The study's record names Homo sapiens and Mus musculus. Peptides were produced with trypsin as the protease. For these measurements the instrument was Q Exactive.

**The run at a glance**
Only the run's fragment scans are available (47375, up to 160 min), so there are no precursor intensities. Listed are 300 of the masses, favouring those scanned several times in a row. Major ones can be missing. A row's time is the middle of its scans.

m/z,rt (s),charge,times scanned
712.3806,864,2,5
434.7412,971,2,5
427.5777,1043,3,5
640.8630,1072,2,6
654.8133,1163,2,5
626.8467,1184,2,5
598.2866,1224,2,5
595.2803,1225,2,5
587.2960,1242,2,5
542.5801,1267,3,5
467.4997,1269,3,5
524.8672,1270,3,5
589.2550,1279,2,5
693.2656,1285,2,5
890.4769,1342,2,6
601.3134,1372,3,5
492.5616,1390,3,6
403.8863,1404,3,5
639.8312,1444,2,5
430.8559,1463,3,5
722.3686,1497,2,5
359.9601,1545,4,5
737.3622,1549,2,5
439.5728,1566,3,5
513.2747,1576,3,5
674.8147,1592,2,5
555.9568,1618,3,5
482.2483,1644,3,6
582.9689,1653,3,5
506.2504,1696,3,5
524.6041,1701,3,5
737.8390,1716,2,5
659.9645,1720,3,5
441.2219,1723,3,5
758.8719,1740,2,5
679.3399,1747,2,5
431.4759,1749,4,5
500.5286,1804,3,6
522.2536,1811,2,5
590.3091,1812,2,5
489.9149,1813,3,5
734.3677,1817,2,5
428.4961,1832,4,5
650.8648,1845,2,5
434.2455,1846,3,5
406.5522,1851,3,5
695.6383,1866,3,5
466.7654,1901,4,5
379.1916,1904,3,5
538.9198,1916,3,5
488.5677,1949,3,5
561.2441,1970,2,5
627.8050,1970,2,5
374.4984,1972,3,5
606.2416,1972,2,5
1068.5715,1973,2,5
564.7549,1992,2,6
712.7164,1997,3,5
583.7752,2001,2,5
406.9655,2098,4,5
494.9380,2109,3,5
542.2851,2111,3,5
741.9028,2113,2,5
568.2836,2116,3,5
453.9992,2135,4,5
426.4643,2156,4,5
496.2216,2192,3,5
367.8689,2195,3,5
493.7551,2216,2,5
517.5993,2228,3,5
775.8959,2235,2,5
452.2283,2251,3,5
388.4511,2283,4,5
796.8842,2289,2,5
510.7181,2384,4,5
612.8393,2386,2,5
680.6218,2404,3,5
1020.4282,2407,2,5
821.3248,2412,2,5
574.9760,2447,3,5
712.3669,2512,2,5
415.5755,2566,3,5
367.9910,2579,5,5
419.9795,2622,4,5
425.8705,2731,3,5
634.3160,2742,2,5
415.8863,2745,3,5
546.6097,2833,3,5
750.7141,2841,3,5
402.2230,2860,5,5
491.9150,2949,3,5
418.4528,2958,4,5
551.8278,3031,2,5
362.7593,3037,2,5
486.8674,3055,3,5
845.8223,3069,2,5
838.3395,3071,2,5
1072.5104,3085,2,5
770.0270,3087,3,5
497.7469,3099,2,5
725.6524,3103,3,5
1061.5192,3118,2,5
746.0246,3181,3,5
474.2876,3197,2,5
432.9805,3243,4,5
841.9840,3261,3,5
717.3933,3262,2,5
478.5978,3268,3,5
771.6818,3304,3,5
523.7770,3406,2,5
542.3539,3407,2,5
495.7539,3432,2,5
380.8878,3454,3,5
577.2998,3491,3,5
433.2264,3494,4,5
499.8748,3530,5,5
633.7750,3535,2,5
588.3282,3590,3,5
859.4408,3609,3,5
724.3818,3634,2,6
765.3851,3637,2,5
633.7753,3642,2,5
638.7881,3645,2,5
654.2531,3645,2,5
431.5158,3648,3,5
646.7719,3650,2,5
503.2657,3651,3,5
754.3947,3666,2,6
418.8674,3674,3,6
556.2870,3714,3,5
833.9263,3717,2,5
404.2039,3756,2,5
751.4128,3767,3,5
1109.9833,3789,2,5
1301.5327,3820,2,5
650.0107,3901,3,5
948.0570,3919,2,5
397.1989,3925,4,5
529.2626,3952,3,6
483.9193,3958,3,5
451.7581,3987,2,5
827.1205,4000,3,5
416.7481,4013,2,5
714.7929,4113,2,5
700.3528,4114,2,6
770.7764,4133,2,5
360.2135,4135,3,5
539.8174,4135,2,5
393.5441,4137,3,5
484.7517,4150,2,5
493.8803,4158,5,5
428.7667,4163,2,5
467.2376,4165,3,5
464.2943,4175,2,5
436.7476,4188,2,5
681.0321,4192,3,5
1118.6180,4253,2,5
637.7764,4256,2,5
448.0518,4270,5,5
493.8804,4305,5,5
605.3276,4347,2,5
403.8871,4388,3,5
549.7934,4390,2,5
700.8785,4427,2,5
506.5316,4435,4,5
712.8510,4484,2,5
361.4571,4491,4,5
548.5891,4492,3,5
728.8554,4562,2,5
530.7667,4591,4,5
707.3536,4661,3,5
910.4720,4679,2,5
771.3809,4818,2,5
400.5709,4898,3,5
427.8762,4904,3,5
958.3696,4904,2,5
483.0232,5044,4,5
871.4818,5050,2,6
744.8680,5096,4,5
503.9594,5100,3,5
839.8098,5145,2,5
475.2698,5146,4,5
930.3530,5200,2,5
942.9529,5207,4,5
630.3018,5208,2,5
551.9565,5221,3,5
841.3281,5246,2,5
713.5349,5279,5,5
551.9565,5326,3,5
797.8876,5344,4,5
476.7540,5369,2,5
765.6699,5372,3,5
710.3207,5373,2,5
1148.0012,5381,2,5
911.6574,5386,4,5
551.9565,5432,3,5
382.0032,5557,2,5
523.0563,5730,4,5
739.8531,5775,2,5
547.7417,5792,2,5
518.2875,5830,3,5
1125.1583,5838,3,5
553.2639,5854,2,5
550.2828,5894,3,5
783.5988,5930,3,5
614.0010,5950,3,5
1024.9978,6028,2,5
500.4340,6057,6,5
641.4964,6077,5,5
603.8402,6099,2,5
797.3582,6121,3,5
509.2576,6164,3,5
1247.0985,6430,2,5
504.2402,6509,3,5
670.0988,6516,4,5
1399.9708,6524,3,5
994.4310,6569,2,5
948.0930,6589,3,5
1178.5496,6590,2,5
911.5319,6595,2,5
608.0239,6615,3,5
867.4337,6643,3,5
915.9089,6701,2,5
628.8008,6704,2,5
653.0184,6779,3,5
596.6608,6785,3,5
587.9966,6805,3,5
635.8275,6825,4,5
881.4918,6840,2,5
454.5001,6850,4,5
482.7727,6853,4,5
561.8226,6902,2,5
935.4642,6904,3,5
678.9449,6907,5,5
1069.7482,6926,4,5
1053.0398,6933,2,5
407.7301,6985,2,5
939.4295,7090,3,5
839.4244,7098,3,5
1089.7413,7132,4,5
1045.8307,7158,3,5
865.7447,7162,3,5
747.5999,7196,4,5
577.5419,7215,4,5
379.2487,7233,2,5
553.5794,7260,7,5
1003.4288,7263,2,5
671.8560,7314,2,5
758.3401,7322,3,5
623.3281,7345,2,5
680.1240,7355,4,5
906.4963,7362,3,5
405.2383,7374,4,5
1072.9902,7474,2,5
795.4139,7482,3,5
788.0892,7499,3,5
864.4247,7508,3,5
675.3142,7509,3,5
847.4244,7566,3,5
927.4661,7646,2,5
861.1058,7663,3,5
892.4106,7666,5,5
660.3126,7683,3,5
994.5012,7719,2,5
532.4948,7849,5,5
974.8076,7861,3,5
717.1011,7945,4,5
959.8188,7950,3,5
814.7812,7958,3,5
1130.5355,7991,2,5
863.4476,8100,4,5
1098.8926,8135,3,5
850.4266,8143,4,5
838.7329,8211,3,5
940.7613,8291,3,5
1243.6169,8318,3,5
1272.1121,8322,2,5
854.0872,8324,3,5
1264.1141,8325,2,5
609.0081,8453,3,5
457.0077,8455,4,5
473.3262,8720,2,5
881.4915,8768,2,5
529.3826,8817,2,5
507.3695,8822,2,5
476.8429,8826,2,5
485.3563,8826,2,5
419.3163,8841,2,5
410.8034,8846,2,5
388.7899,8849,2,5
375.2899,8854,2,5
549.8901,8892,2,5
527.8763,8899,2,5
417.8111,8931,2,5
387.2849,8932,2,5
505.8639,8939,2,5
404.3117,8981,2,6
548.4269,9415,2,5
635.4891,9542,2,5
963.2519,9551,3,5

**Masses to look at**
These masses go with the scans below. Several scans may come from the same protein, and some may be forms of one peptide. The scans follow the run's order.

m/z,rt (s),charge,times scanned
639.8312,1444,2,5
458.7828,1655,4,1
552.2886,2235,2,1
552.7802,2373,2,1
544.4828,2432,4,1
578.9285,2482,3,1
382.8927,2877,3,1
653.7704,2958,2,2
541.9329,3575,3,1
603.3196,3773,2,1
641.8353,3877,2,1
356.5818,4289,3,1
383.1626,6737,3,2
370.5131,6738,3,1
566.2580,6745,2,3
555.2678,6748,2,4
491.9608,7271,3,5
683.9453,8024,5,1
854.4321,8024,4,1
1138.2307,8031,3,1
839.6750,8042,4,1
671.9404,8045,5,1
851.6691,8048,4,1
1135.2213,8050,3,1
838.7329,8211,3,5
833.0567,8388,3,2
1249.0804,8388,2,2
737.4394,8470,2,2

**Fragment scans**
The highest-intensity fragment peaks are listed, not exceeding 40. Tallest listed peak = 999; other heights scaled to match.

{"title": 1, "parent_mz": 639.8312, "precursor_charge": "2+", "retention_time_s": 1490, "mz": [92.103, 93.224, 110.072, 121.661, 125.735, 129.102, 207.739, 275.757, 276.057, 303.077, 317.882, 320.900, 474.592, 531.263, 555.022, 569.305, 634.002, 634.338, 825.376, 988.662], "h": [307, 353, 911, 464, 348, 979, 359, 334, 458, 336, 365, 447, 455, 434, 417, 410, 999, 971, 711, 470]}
Marked peaks: y5 (569.305), b7 (825.376), b9++ +VH (531.263), y1-H2O (129.102), imm H (110.072)
Call: SHIRTDDVHAK
Reliability: fairly high
From: ATP-dependent RNA helicase DDX1 (DDX1, Q92499, Homo sapiens)

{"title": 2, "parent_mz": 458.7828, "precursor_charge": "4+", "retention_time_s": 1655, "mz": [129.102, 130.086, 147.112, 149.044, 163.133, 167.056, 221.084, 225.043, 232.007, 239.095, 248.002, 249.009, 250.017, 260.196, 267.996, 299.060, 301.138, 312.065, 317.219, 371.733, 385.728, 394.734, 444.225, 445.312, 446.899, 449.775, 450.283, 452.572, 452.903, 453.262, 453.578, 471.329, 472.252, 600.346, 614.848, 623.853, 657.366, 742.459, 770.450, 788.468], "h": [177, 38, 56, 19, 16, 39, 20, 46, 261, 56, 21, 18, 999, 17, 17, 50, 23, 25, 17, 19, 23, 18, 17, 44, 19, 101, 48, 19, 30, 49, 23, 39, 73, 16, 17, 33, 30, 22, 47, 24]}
Marked peaks: none made
Call: none found

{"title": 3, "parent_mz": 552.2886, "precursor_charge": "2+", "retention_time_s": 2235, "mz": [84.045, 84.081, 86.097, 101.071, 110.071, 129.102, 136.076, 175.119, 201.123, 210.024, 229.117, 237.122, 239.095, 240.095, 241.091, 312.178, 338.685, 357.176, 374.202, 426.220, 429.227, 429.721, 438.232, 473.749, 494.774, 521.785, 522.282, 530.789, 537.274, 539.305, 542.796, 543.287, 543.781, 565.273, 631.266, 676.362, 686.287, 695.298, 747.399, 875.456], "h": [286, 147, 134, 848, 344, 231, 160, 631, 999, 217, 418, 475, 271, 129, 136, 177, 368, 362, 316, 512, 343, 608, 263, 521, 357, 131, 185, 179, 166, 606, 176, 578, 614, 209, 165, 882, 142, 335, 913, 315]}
Marked peaks: y1 +R (175.119), y2 +H (312.178), y3 +N (426.220), y4 +I (539.305), y5 +H (676.362), y5++ (338.685), y6 +A (747.399), y6++ (374.202), y7 +Q (875.456), y7++ (438.232), y8++ +L (494.774), b2 +DL (229.117), b3 +Q (357.176), b5 +AH (565.273), y4-NH3 (522.282), y7-NH3++ (429.721), a2 (201.123), a5 (537.274), precursor-H2O++ (543.287), imm Q-NH3 (84.045), imm L/I (86.097), imm Q (101.071), imm H (110.071)
Call: DLQAHINHR
Reliability: high
From: E3 ubiquitin-protein ligase Hakai (CBLL1, Q75N03, Homo sapiens)

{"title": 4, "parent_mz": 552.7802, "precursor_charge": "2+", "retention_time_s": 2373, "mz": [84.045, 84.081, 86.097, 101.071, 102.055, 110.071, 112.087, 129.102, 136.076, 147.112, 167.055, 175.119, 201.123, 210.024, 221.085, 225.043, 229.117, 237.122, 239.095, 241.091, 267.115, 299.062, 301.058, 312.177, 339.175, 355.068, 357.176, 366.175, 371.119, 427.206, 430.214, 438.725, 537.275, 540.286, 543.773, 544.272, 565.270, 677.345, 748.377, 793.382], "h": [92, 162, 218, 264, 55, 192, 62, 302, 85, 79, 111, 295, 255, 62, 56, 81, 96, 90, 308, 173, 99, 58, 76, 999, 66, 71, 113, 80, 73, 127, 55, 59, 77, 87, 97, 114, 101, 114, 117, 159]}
Against scan 3, the neutral mass is about 0.98 Da heavier. The peaks in common include that scan's b2, b3, b5, y1 and y2. Moved by the same mass, divided by the ion's charge: that scan's y3 to 427.206, y4 to 540.286, y5 to 677.345, y5++ to 339.175, y6 to 748.377.
Marked peaks: y1 +R (175.119), y2 +H (312.177), y3 +N(+0.98) (427.206), y4 +I (540.286), y5 +H (677.345), y5++ (339.175), y6 +A (748.377), y7++ +Q (438.725), b2 +DL (229.117), b3 +Q (357.176), b5 +AH (565.270), b7 +IN(+0.98) (793.382), y7-NH3++ (430.214), a2 (201.123), a5 (537.275), precursor-H2O++ (543.773), int. HIN(+0.98) (366.175), imm Q-NH3 (84.045), imm L/I (86.097), imm Q (101.071), imm H (110.071), imm R-NH3 (112.087), precursor-H2O++ isotope (544.272)
Call: DLQAHIN(+0.98)HR
Reliability: high
From: E3 ubiquitin-protein ligase Hakai (CBLL1, Q75N03, Homo sapiens)

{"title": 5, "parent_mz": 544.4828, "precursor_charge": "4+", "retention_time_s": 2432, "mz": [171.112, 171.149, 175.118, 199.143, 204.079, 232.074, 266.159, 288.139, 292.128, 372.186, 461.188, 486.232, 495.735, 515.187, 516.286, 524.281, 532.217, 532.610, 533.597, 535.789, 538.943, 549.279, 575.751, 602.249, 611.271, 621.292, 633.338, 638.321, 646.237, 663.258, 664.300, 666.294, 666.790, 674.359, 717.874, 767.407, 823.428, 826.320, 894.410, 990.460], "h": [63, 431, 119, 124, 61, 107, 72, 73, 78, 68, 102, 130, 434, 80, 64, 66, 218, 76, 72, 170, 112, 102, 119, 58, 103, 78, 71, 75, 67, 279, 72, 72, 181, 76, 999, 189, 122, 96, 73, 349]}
Marked peaks: y4 (549.279), y5 +D (664.300), y8 +PTQ (990.460), y8++ (495.735), y9++ +C(+57.02) (575.751), y10++ +A (611.271), b3 +KEN (372.186), b4 +C(+57.02) (532.217), b5 +M (663.258), b6 +Y (826.320), y11-H2O++ (666.294), y11-NH3++ (666.790), b4-NH3 (515.187), b5-NH3 (646.237)
Call: KENC(+57.02)MYQAC(+57.02)PTQDC(+57.02)NKK
Reliability: high
From: Replication protein A 70 kDa DNA-binding subunit (RPA1, P27694, Homo sapiens)

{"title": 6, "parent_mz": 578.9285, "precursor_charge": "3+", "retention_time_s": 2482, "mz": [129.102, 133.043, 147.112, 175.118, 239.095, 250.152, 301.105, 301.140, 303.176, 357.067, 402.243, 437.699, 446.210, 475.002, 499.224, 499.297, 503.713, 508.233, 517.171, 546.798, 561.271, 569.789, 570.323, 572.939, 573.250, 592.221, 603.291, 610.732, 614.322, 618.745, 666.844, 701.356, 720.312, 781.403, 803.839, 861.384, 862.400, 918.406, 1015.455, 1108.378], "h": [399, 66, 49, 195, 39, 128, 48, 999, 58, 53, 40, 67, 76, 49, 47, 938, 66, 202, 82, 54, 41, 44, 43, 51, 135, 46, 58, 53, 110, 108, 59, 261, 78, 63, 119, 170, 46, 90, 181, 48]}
Marked peaks: y1 +R (175.118), y2 +Q (303.176), y3 +V (402.243), y4 +P (499.297), y4++ (250.152), y5 +D (614.322), y6 +S (701.356), y7 +C(+57.02) (861.384), y8 +G (918.406), y9 +P (1015.455), y9++ (508.233), y14++ (803.839), b6 (720.312), b8++ +PG (437.699), b11++ +C(+57.02)SD (618.745), y9-H2O++ (499.224), precursor-NH3+++ (573.250), int. PGC(+57.02)SD (517.171), imm C(cam) (133.043)
Call: KGDKMC(+57.02)PGC(+57.02)SDPVQR
Reliability: high
From: E3 ubiquitin-protein ligase Hakai (CBLL1, Q75N03, Homo sapiens)

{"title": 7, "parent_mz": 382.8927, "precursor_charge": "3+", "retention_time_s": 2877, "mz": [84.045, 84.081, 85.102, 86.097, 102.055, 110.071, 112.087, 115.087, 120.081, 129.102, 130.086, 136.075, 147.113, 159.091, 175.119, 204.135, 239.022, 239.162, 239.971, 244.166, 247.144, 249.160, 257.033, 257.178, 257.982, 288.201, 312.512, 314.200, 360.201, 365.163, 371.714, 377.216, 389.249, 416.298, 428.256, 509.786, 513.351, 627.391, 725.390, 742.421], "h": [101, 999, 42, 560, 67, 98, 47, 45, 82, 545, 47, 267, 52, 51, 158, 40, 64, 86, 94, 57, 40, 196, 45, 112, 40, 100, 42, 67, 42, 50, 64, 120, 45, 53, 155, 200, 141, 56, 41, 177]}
Marked peaks: y1 +R (175.119), y2 +L (288.201), y3 +K (416.298), y4 +P (513.351), y4++ (257.178), y5 +N (627.391), y5++ (314.200), y6 +D (742.421), y6++ (371.714), y7++ +I (428.256), y8++ +Y (509.786), y6-NH3 (725.390), precursor-NH3+++ (377.216), imm K-NH3 (84.081), imm L/I (86.097), imm R-NH3 (112.087), imm Y (136.075)
Call: KYIDNPKLR
Reliability: high
From: ATP-dependent RNA helicase DDX1 (DDX1, Q92499, Homo sapiens)

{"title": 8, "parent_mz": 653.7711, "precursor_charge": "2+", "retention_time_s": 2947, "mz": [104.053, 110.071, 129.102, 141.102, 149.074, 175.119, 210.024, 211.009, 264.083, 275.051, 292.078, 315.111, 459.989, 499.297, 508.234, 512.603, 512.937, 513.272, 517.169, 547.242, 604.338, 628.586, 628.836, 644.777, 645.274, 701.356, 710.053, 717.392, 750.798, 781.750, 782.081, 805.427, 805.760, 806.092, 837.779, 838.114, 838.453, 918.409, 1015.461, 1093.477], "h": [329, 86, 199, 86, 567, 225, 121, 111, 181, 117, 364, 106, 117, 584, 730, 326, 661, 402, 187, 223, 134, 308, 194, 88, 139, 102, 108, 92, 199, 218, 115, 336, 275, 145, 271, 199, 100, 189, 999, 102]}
Compared with scan 6, the neutral mass is about 428.24 Da lighter. The peaks in common include scan 6's y1, y4, y6, y8, y9 and y9++. Shifted by that mass: that scan's b6 to 292.078 (b2 here).
Marked peaks: y1 +R (175.119), y4 +PVQ (499.297), y6 +SD (701.356), y8 +GC(+57.02) (918.409), y9 +P (1015.461), y9++ (508.234), b2 +MC(+57.02) (292.078), a2 (264.083), int. C(+57.02)PG (315.111), int. PGC(+57.02)SD (517.169), imm M (104.053)
Call: MC(+57.02)PGC(+57.02)SDPVQR
Reliability: high
From: E3 ubiquitin-protein ligase Hakai (CBLL1, Q75N03, Homo sapiens)

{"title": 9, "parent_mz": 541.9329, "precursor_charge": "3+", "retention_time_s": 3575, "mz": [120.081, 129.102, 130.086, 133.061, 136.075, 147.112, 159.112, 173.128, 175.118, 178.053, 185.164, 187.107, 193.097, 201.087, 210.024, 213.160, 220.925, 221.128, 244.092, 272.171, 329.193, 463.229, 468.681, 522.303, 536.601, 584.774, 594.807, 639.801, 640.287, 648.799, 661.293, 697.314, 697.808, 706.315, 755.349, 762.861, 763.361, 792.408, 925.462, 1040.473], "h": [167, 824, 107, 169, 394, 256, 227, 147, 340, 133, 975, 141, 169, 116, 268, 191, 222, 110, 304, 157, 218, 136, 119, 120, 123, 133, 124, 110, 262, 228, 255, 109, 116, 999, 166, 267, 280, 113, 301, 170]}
Marked peaks: y1 +K (147.112), y5 (755.349), y7 +GL (925.462), y7++ (463.229), y8 +N(+0.98) (1040.473), y9++ +Q (584.774), y10++ +Q (648.799), y11++ +D (706.315), y12++ +I (762.861), b2 +VI (213.160), b10++ (594.807), y1-H2O (129.102), y1-NH3 (130.086), y10-H2O++ (639.801), y10-NH3++ (640.287), y11-H2O++ (697.314), y11-NH3++ (697.808), a2 (185.164), int. DQ (244.092), imm Y (136.075), y12++ isotope (763.361)
Call: VIDQQN(+0.98)GLYRC(+57.02)EK
Reliability: high
From: Replication protein A 70 kDa DNA-binding subunit (RPA1, P27694, Homo sapiens)

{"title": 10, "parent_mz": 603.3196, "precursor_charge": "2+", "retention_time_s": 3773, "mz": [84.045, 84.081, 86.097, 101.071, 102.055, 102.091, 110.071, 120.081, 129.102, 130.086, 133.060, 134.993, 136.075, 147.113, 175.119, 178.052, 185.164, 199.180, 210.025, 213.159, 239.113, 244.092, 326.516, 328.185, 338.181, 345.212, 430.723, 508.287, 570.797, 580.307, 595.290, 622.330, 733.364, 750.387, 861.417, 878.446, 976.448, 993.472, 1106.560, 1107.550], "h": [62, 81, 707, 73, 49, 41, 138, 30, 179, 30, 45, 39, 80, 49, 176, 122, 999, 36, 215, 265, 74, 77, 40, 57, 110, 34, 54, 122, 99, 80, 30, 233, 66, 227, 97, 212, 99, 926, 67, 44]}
Marked peaks: y1 +R (175.119), y2 +Y (338.181), y4 +GL (508.287), y5 +N (622.330), y6 +Q (750.387), y7 +Q (878.446), y8 +D (993.472), y9 +I (1106.560), b2 +VI (213.159), b3 +D (328.185), y6-NH3 (733.364), y7-NH3 (861.417), y8-NH3 (976.448), a2 (185.164), int. DQ (244.092), imm Q-NH3 (84.045), imm L/I (86.097), imm Q (101.071), imm Y (136.075)
Call: VIDQQNGLYR
Reliability: high
From: Replication protein A 70 kDa DNA-binding subunit (RPA1, P27694, Homo sapiens)

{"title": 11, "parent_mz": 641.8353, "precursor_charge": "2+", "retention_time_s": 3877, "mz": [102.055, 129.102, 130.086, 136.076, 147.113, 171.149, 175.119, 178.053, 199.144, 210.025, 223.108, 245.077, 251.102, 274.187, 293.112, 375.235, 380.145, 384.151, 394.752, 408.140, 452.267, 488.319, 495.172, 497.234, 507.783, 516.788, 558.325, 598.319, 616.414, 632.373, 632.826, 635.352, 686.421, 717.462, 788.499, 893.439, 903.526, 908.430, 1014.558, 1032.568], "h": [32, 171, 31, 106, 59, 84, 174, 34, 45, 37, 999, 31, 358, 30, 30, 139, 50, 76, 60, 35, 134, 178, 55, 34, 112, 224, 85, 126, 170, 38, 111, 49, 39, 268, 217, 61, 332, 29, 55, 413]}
Marked peaks: y1 +R (175.119), y2 +V (274.187), y3 +T (375.235), y4 +I (488.319), y5 +K (616.414), y6 +T (717.462), y7 +A (788.499), y7++ (394.752), y8 +D (903.526), y8++ (452.267), y9 +E (1032.568), y9++ (516.788), y10++ +Y (598.319), b2 +SY (251.102), b3 +E (380.145), b4 +D (495.172), b8 (908.430), y9-H2O (1014.558), y9-H2O++ (507.783), a2 (223.108), precursor-H2O++ (632.826), int. ED (245.077), int. YE (293.112), int. YED (408.140), imm E (102.055), imm Y (136.076)
Call: SYEDATKITVR
Reliability: high
From: Replication protein A 70 kDa DNA-binding subunit (RPA1, P27694, Homo sapiens)

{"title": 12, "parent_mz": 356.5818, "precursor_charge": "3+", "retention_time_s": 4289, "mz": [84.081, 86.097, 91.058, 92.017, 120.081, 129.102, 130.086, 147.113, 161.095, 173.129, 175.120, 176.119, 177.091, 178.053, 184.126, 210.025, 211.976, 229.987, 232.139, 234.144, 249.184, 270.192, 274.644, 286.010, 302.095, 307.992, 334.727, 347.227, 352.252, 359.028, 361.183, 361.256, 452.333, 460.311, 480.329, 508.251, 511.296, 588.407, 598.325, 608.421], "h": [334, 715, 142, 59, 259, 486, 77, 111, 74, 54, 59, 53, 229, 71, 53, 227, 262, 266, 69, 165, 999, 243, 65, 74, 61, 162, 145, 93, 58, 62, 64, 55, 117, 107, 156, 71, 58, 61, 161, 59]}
Marked peaks: y1 +K (147.113), y2 +S (234.144), y3 +I (347.227), y4 +L (460.311), y5 +K (588.407), b2 +RI (270.192), b3++ +P (184.126), b4 +I (480.329), b5 +K (608.421), b6++ +L (361.256), y1-H2O (129.102), y1-NH3 (130.086), b3-H2O++ (175.120), b6-H2O++ (352.252), a4 (452.333), imm K-NH3 (84.081), imm L/I (86.097)
Call: RIPIKLISK
Reliability: high
From: E3 ubiquitin-protein ligase Hakai (CBLL1, Q75N03, Homo sapiens)

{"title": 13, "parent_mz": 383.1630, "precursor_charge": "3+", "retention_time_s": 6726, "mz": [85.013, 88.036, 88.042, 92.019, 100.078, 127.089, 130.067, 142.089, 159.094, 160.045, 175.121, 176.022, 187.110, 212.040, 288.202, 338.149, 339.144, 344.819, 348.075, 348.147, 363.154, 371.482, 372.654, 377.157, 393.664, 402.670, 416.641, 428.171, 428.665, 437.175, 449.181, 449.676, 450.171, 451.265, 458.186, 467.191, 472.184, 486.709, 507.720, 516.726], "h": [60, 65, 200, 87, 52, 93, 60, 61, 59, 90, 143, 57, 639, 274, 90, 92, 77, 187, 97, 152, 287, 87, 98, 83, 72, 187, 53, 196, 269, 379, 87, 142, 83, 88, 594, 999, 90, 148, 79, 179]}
Marked peaks: y2 +IR (288.202), y3 +Y (451.265), y5++ +E(+37.95)W (402.670), y6++ +E (467.191), y7++ +V (516.726), y7+++ (344.819), y5-H2O++ (393.664), y6-H2O++ (458.186), y7-H2O++ (507.720), precursor-H2O+++ (377.157)
Call: DVEEWYIR with a calcium ion in place of two protons (+37.947 Da) (unlocalised)
Reliability: fairly high

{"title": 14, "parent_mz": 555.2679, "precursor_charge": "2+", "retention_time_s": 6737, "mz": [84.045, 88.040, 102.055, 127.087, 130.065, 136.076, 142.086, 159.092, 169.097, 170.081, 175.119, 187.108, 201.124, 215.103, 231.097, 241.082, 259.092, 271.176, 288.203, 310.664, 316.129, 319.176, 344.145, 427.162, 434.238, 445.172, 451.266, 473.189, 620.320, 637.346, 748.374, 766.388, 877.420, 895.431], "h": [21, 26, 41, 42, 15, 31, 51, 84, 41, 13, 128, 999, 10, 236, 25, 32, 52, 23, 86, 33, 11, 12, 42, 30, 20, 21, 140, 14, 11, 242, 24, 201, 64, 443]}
Marked peaks: y1 +R (175.119), y2 +I (288.203), y3 +Y (451.266), y4 +W (637.346), y4++ (319.176), y5 +E (766.388), y6 +E (895.431), b2 +DV (215.103), b3 +E (344.145), b4 +E (473.189), y2-NH3 (271.176), y3-NH3 (434.238), y4-NH3 (620.320), y4-NH3++ (310.664), y5-H2O (748.374), y6-H2O (877.420), a1 (88.040), a2 (187.108), int. EE-CO (231.097), int. EE-H2O (241.082), int. EE (259.092), int. EW (316.129), int. EEW-H2O (427.162), int. EEW (445.172), imm E-H2O (84.045), imm E (102.055), imm Y (136.076), imm W (159.092)
Call: DVEEWYIR
Reliability: high

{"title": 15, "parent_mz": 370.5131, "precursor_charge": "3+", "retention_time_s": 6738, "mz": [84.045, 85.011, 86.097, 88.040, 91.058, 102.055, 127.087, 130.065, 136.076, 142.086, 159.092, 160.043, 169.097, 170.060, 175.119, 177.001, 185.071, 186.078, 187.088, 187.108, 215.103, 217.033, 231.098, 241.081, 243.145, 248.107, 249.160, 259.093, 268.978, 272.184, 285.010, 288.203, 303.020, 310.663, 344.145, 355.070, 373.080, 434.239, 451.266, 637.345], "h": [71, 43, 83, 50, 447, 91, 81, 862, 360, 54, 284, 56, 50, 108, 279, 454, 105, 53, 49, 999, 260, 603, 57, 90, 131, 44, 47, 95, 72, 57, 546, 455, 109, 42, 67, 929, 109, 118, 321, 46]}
The same neutral mass as scan 14, in a different charge state and at about the same time. The peaks in common include scan 14's b2, b3, y1, y2, y3 and y4.
Marked peaks: y1 +R (175.119), y2 +I (288.203), y3 +Y (451.266), y4 +W (637.345), b2 +DV (215.103), b3 +E (344.145), y3-NH3 (434.239), y4-NH3++ (310.663), a1 (88.040), a2 (187.108), imm E-H2O (84.045), imm L/I (86.097), imm E (102.055), imm Y (136.076), imm W (159.092)
Call: DVEEWYIR
Reliability: high

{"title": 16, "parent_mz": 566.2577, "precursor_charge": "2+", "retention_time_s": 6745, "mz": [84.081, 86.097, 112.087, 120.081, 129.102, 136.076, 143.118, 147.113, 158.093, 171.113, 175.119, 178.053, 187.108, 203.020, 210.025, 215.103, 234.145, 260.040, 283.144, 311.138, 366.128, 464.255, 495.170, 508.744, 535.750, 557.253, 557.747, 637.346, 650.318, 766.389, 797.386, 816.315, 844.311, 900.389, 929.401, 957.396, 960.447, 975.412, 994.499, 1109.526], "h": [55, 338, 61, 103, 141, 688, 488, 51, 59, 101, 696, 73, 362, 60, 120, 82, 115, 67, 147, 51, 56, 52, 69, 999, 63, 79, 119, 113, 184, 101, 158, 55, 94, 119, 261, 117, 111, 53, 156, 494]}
Relative to scan 14, this peptide measures about 21.98 Da heavier. The peaks in common include that scan's y1, y4 and y5. Moved by the same mass: that scan's b3 to 366.128, b4 to 495.170.
Marked peaks: y1 +R (175.119), y4 +WYI (637.346), y5 +E (766.389), y7 +VE (994.499), b3 +D(+21.98)VE (366.128), b4 +E (495.170), b6 +WY (844.311), b7 +I (957.396), y1-NH3 (158.093), a6 (816.315), a7 (929.401), precursor-H2O++ (557.253), precursor-NH3++ (557.747), imm L/I (86.097), imm R-NH3 (112.087), imm Y (136.076)
Call: DVEEWYIR and a sodium ion in place of a proton (+21.982 Da), position not fixed by the fragments
Reliability: fairly high

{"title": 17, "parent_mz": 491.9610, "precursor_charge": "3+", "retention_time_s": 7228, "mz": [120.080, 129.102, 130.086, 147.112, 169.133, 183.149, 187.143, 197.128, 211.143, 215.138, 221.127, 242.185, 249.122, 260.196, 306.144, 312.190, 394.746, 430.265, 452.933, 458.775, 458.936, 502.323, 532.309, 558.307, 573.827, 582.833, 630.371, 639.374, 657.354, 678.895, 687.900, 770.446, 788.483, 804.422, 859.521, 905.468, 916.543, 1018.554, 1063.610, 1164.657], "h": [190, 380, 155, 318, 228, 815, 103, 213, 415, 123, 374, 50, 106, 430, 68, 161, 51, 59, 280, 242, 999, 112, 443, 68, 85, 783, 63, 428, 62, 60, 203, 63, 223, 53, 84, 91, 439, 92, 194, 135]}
Marked peaks: y1 +K (147.112), y2 +L (260.196), y10++ (573.827), y11++ +L (630.371), b2 +TL (215.138), b7 (804.422), y1-H2O (129.102), y1-NH3 (130.086), y2-H2O (242.185), b2-H2O (197.128), a2 (187.143)
Call: TLLTKC(+57.02)SLLPSLK
Reliability: fairly high
From: Protein ZNF365 (Znf365, Q8BG89, Mus musculus)

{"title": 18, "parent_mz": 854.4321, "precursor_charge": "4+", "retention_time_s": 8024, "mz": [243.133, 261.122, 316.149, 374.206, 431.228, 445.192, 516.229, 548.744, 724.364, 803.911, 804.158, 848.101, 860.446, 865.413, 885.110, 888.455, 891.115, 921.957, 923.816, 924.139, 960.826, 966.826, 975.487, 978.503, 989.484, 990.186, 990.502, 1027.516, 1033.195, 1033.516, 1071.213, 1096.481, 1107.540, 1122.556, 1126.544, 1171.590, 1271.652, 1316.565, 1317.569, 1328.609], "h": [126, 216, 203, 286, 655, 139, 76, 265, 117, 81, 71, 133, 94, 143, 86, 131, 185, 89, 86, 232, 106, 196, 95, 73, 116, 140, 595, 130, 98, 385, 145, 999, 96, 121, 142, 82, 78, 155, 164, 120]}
Marked peaks: y7 (860.446), y8 +E (989.484), y9 +H (1126.544), y11 +SN(+0.98) (1328.609), y14++ +C(+57.02)LK (865.413), y15++ +I (921.957), y16++ +L (978.503), y18++ +EE (1107.540), y19++ +K (1171.590), y21++ +SL (1271.652), y21+++ (848.101), y22+++ +E (891.115), y23+++ +V (924.139), y24+++ +Q (966.826), y25+++ +A (990.502), y26+++ +E (1033.516), y27+++ +L (1071.213), b3 +SDL (316.149), b4 +E (445.192), b5 +A (516.229), int. LE (243.133)
Call: SDLEAQVESLKEELIC(+57.02)LKSN(+0.98)HEEEVNTLR at M+1
Reliability: fairly high

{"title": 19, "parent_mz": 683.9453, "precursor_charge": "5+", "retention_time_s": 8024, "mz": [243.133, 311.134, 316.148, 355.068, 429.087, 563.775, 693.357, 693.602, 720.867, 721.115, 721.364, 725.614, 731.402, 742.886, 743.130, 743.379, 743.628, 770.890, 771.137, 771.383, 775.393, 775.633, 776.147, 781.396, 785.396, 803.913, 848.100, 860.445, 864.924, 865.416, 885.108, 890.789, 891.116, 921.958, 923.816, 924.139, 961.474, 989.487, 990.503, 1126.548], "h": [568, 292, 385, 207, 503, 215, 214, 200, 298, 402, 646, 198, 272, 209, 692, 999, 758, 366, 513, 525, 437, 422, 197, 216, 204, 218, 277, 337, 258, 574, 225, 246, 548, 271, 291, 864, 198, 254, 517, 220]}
Marked peaks: y6 (731.402), y7 +E (860.445), y8 +E (989.487), y9 +H (1126.548), y9++ (563.775), y13++ (785.396), y14++ +C(+57.02) (865.416), y15++ +I (921.958), y19+++ (781.396), y21+++ +SL (848.100), y22+++ +E (891.116), y23+++ +V (924.139), y25+++ +AQ (990.503), b3 +SDL (316.148)
Call: SDLEAQVESLKEELIC(+57.02)LKSN(+0.98)HEEEVNTLR at M+2
Reliability: medium
Not ruled out: SDLEAQVESLKEELIC(+57.02)LKSNHEEEVNTLR at M+3 [very low]
The 1 Da shift has two readings: isotope or deamidation.

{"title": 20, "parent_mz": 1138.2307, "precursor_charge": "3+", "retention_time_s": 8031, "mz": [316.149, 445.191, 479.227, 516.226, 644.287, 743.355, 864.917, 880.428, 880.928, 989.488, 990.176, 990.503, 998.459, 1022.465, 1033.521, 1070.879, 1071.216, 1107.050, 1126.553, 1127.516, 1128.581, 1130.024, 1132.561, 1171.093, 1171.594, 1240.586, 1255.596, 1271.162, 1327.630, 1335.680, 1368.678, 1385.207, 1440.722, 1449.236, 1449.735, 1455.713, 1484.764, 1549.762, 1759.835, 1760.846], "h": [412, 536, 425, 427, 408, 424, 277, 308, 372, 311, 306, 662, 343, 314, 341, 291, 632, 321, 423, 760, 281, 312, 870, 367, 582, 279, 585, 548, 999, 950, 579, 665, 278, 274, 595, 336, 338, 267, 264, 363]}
Marked peaks: y8 (989.488), y9 +H (1126.553), y10 +N (1240.586), y11 +S (1327.630), y12 +K (1455.713), y14++ +C(+57.02)L (864.917), y18++ (1107.050), y19++ +K (1171.093), y21++ +SL (1271.162), y22++ +E (1335.680), y23++ +V (1385.207), y24++ +Q (1449.236), y25++ +A (1484.764), y27+++ +LE (1070.879), b3 +SDL (316.149), b4 +E (445.191), b5 +A (516.226), b6 +Q (644.287), b7 +V (743.355), y17-H2O++ (1033.521), y24-NH3++ (1440.722), precursor-NH3+++ (1132.561), y27+++ isotope (1071.216), y19++ isotope (1171.594), y24++ isotope (1449.735)
Call: SDLEAQVESLKEELIC(+57.02)LKSNHEEEVNTLR
Reliability: high

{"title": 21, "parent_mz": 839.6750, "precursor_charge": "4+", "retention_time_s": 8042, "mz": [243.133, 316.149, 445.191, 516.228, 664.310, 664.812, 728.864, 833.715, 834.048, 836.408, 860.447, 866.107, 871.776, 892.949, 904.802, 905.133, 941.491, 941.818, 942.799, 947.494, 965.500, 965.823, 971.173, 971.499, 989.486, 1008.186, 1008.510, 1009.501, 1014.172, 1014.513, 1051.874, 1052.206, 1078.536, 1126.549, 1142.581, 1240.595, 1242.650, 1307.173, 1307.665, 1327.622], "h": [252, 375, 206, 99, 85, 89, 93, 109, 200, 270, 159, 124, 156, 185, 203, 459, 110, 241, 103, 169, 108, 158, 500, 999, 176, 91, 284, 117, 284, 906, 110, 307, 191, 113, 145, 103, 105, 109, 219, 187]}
Compared with scan 20, the neutral mass is about 57.00 Da lighter. Recurring here: that scan's b3, b4, b5, y8, y9, y10 and y11. Shifted by that mass, divided by the ion's charge: scan 20's y14++ to 836.408, y18++ to 1078.536, y19++ to 1142.581, y21++ to 1242.650, y22++ to 1307.173.
Marked peaks: y7 (860.447), y8 +E (989.486), y9 +H (1126.549), y10 +N (1240.595), y11 +S (1327.622), y11++ (664.310), y14++ +CLK (836.408), y15++ +I (892.949), y18++ +EEL (1078.536), y19++ +K (1142.581), y21++ +SL (1242.650), y22++ +E (1307.173), y22+++ (871.776), y23+++ +V (904.802), y24+++ +Q (947.494), y25+++ +A (971.173), y26+++ +E (1014.172), y27+++ +L (1051.874), b3 +SDL (316.149), b4 +E (445.191), b5 +A (516.228), int. LE (243.133), y11++ isotope (664.812), y23+++ isotope (905.133), y25+++ isotope (971.499), y26+++ isotope (1014.513), y27+++ isotope (1052.206), y22++ isotope (1307.665)
Call: SDLEAQVESLKEELICLKSNHEEEVNTLR
Reliability: high

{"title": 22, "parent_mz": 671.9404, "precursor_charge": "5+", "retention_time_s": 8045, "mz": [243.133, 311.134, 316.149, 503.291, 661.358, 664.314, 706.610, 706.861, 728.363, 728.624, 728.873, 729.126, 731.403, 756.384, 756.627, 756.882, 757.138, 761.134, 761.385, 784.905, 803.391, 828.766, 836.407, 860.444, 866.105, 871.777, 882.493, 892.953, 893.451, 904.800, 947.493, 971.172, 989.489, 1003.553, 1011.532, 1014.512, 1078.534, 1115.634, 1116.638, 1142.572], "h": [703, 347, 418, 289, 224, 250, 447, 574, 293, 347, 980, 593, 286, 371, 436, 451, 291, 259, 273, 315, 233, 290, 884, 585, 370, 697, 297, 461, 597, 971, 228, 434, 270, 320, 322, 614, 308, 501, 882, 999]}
Same neutral mass as scan 21, at another charge and at about the same time. The peaks in common include that scan's y14++, y15++, y18++, y19++, y22+++, y23+++, y24+++ and y25+++.
Marked peaks: y4 (503.291), y6 +EV (731.403), y7 +E (860.444), y8 +E (989.489), y11++ +SNH (664.314), y12++ +K (728.363), y13++ +L (784.905), y14++ +C (836.407), y15++ +I (892.953), y18++ +EEL (1078.534), y19++ +K (1142.572), y21+++ +SL (828.766), y22+++ +E (871.777), y23+++ +V (904.800), y24+++ +Q (947.493), y25+++ +A (971.172), b3 +SDL (316.149), int. LE (243.133), y15++ isotope (893.451)
Call: SDLEAQVESLKEELICLKSNHEEEVNTLR
Reliability: high

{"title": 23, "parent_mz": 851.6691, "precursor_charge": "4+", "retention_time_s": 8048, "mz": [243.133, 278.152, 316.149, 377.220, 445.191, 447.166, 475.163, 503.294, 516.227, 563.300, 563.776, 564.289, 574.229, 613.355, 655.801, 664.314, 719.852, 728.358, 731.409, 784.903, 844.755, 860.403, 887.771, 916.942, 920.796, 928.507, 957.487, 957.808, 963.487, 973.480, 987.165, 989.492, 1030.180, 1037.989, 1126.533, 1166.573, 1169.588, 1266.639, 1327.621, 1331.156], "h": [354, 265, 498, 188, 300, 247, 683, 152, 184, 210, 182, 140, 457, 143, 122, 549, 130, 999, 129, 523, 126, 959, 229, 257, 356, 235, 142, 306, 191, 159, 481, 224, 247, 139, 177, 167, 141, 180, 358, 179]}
Compared with scan 20, the neutral mass is about 9.02 Da lighter. Recurring here: that scan's b3, b4, b5, y8, y9 and y11. Moved by the same mass, divided by the ion's charge: scan 20's y14++ to 860.403, y19++ to 1166.573, y21++ to 1266.639, y22++ to 1331.156.
Marked peaks: y4 (503.294), y6 +EV (731.409), y8 +EE (989.492), y9 +H (1126.533), y9++ (563.776), y11 +SN (1327.621), y11++ (664.314), y12++ +K (728.358), y13++ +L (784.903), y14++ +C(+47.98) (860.403), y15++ +I (916.942), y16++ +L (973.480), y17++ +E (1037.989), y19++ +KE (1166.573), y21++ +SL (1266.639), y21+++ (844.755), y22++ +E (1331.156), y22+++ (887.771), y23+++ +V (920.796), y24+++ +Q (963.487), y25+++ +A (987.165), y26+++ +E (1030.180), b3 +SDL (316.149), b4 +E (445.191), b5 +A (516.227), y11-NH3++ (655.801), y12-NH3++ (719.852), int. LE (243.133)
Call: SDLEAQVESLKEELIC(+47.98)LKSNHEEEVNTLR
Reliability: fairly high

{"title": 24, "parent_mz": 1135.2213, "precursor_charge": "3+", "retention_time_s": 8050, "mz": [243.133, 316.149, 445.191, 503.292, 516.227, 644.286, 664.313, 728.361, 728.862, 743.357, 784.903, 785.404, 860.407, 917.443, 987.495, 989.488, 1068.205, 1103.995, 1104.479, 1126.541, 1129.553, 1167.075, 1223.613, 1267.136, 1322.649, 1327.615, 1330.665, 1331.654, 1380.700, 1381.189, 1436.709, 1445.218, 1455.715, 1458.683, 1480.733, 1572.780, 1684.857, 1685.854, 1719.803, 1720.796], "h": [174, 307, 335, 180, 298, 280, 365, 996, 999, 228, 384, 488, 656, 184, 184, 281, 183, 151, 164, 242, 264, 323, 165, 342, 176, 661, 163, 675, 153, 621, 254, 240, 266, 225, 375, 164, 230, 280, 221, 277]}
Marked peaks: y4 (503.292), y8 (989.488), y9 +H (1126.541), y11 +SN (1327.615), y11++ (664.313), y12 +K (1455.715), y12++ (728.361), y13++ +L (784.903), y14 +C(+47.98) (1719.803), y14++ (860.407), b3 +SDL (316.149), b4 +E (445.191), b5 +A (516.227), b6 +Q (644.286), b7 +V (743.357), b13 (1458.683), b15 +LI (1684.857), y22-NH3++ (1322.649), precursor-NH3+++ (1129.553), int. LE (243.133), y12++ isotope (728.862), y13++ isotope (785.404), b15 isotope (1685.854), y14 isotope (1720.796)
Call: SDLEAQVESLKEELIC(+47.98)LKSNHEEEVNTLR
Reliability: low

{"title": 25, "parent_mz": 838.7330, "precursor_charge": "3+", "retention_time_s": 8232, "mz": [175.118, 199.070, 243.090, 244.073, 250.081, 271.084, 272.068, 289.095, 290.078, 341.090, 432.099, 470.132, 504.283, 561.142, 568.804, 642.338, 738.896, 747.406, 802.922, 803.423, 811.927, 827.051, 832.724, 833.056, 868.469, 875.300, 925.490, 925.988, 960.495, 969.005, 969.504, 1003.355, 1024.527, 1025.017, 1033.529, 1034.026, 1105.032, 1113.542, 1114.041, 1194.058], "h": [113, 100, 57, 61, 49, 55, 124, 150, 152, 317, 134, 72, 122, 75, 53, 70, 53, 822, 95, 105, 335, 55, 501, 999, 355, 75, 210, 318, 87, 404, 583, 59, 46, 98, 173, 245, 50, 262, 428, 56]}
Marked peaks: y1 +R (175.118), y8++ (504.283), y9++ +E (568.804), y10++ +F (642.338), y12++ +PL (747.406), y13++ +E (811.927), y14++ +L (868.469), y15++ +N (925.490), y16++ +S (969.005), y17++ +E (1033.529), y18++ +C(+57.02) (1113.542), b2 +QC(+57.02) (289.095), y12-NH3++ (738.896), y13-H2O++ (802.922), y16-NH3++ (960.495), y17-H2O++ (1024.527), y17-NH3++ (1025.017), y18-NH3++ (1105.032), b2-H2O (271.084), b2-NH3 (272.068), b3-NH3 (432.099), b4-NH3 (561.142), b7-NH3 (875.300), b8-H2O (1003.355), precursor-H2O+++ (832.724), precursor-NH3+++ (833.056), int. C(+57.02)E (290.078), y13-H2O++ isotope (803.423), y15++ isotope (925.988), y16++ isotope (969.504), y17++ isotope (1034.026), y18++ isotope (1114.041)
Call: QC(+57.02)C(+57.02)ESNLEPLFEGYIETLRR
Reliability: high

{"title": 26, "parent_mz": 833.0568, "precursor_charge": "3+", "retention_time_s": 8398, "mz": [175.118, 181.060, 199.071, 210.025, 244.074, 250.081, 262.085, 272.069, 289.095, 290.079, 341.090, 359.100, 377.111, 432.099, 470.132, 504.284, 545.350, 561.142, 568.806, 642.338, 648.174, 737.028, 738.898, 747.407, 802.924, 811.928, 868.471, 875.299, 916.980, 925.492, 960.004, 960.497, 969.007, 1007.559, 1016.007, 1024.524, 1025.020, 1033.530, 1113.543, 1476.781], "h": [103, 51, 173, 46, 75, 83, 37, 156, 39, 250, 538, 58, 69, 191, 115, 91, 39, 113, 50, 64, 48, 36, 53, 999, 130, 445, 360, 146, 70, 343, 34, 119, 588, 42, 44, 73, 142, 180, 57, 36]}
Relative to scan 25, the neutral mass is about 17.03 Da lighter. Shared peaks include that scan's y10++, y12++, y13++, y14++, y15++, y16++, y17++ and y18++. Moved by the same mass: scan 25's b2 to 272.069.
Marked peaks: y1 +R (175.118), y4 +TLR (545.350), y8 (1007.559), y8++ (504.284), y9++ +E (568.806), y10++ +F (642.338), y12++ +PL (747.407), y13++ +E (811.928), y14++ +L (868.471), y15++ +N (925.492), y16++ +S (969.007), y17++ +E (1033.530), y18++ +C(+57.02) (1113.543), b2 +(-17.03)-QC(+57.02) (272.069), b3 +C(+57.02) (432.099), b4 +E (561.142), b5 +S (648.174), b7 +NL (875.299), y12-NH3 (1476.781), y12-NH3++ (738.898), y13-H2O++ (802.924), y15-NH3++ (916.980), y16-H2O++ (960.004), y16-NH3++ (960.497), y17-H2O++ (1024.524), y17-NH3++ (1025.020), a2 (244.074), int. C(+57.02)E-CO (262.085), int. C(+57.02)E (290.079), int. C(+57.02)ES-H2O (359.100), int. C(+57.02)ES (377.111)
Call: (-17.03)-QC(+57.02)C(+57.02)ESNLEPLFEGYIETLRR
Reliability: high

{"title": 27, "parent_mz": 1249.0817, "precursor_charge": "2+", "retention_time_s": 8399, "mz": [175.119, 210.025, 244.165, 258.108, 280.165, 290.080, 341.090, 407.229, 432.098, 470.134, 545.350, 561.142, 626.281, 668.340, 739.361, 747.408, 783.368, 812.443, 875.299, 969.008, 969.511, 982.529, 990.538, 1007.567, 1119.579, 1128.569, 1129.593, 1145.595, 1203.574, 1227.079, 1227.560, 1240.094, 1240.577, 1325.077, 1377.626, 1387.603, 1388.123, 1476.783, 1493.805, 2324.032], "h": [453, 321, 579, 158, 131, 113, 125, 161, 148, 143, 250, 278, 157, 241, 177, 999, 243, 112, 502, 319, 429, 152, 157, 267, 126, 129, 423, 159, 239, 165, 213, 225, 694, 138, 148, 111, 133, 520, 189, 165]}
Same neutral mass as scan 26, in a different charge state and at about the same time. Shared peaks include scan 26's b3, b4, b7, y1, y4, y8, y12++ and y16++.
Marked peaks: y1 +R (175.119), y4 +TLR (545.350), y8 (1007.567), y12 (1493.805), y12++ (747.408), y16++ (969.008), b3 +(-17.03)-QC(+57.02)C(+57.02) (432.098), b4 +E (561.142), b7 +SNL (875.299), y8-NH3 (990.538), y9-NH3 (1119.579), y12-NH3 (1476.783), int. C(+57.02)E (290.080), y16++ isotope (969.511)
Call: (-17.03)-QC(+57.02)C(+57.02)ESNLEPLFEGYIETLRR
Reliability: fairly high

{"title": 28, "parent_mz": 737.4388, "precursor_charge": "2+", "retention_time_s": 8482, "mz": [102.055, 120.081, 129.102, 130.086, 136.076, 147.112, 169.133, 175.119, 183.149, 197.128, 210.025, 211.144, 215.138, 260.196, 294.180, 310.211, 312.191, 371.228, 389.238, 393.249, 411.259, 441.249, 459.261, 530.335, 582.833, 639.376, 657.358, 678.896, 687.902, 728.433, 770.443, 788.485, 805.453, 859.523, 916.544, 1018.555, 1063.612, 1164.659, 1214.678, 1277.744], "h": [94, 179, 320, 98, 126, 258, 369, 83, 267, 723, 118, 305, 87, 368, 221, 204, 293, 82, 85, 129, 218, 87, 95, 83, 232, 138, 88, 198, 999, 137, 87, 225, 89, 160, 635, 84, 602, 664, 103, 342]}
The same neutral mass as scan 17, in a different charge state, but 21 min later. Recurring here: scan 17's b2, y1 and y2.
Marked peaks: y1 +K (147.112), y2 +L (260.196), b2 +TL (215.138), b8++ (459.261), b11 +LPS (1214.678), y1-H2O (129.102), y1-NH3 (130.086), b2-H2O (197.128), b3-H2O (310.211), b4-H2O (411.259), precursor-H2O++ (728.433)
Call: TLLTKC(+57.02)SLLPSLK
Reliability: low
From: Protein ZNF365 (Znf365, Q8BG89, Mus musculus), if the peptide is right

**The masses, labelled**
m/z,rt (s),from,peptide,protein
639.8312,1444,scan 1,SHIRTDDVHAK,DDX1
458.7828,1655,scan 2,unknown,-
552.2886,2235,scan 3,DLQAHINHR,CBLL1
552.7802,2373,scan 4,DLQAHIN(+0.98)HR,CBLL1
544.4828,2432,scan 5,KENC(+57.02)MYQAC(+57.02)PTQDC(+57.02)NKK,RPA1
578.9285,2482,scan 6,KGDKMC(+57.02)PGC(+57.02)SDPVQR,CBLL1
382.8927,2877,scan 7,KYIDNPKLR,DDX1
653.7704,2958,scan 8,MC(+57.02)PGC(+57.02)SDPVQR,CBLL1
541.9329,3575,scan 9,VIDQQN(+0.98)GLYRC(+57.02)EK,RPA1
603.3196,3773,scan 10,VIDQQNGLYR,RPA1
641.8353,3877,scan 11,SYEDATKITVR,RPA1
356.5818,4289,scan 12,RIPIKLISK,CBLL1
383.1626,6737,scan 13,DVEEWYIR + a calcium ion in place of two protons (+37.947 Da) (site open),-
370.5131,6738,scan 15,DVEEWYIR,-
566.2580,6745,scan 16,DVEEWYIR with a sodium ion in place of a proton (+21.982 Da) (unlocalised),-
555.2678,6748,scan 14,DVEEWYIR,-
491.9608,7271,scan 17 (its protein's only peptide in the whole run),TLLTKC(+57.02)SLLPSLK,Znf365 (rests on one peptide)
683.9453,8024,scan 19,SDLEAQVESLKEELIC(+57.02)LKSN(+0.98)HEEEVNTLR at M+2 (uncertain),-
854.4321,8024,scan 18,SDLEAQVESLKEELIC(+57.02)LKSN(+0.98)HEEEVNTLR at M+1,-
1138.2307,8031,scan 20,SDLEAQVESLKEELIC(+57.02)LKSNHEEEVNTLR,-
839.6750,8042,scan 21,SDLEAQVESLKEELICLKSNHEEEVNTLR,-
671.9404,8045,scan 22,SDLEAQVESLKEELICLKSNHEEEVNTLR,-
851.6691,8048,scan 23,SDLEAQVESLKEELIC(+47.98)LKSNHEEEVNTLR,-
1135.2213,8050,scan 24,SDLEAQVESLKEELIC(+47.98)LKSNHEEEVNTLR (only a guess),-
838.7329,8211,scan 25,QC(+57.02)C(+57.02)ESNLEPLFEGYIETLRR,-
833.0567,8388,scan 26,(-17.03)-QC(+57.02)C(+57.02)ESNLEPLFEGYIETLRR,-
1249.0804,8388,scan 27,(-17.03)-QC(+57.02)C(+57.02)ESNLEPLFEGYIETLRR,-
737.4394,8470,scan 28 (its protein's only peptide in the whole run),TLLTKC(+57.02)SLLPSLK (uncertain),"Znf365, if the peptide is right (rests on one peptide)"

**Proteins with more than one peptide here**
- Scans 1 and 7: 2 peptides of ATP-dependent RNA helicase DDX1 (DDX1, Q92499, Homo sapiens). These scans cover residues 311-319 and 462-472 of its 740 residues.
- Scans 3, 4, 6, 8 and 12: 4 peptides of E3 ubiquitin-protein ligase Hakai (CBLL1, Q75N03, Homo sapiens). These scans cover residues 25-33, 140-154 and 181-189 of its 491 residues.
- Scans 5, 9, 10 and 11: 4 peptides of Replication protein A 70 kDa DNA-binding subunit (RPA1, P27694, Homo sapiens). These scans cover residues 325-335 and 473-502 of its 616 residues.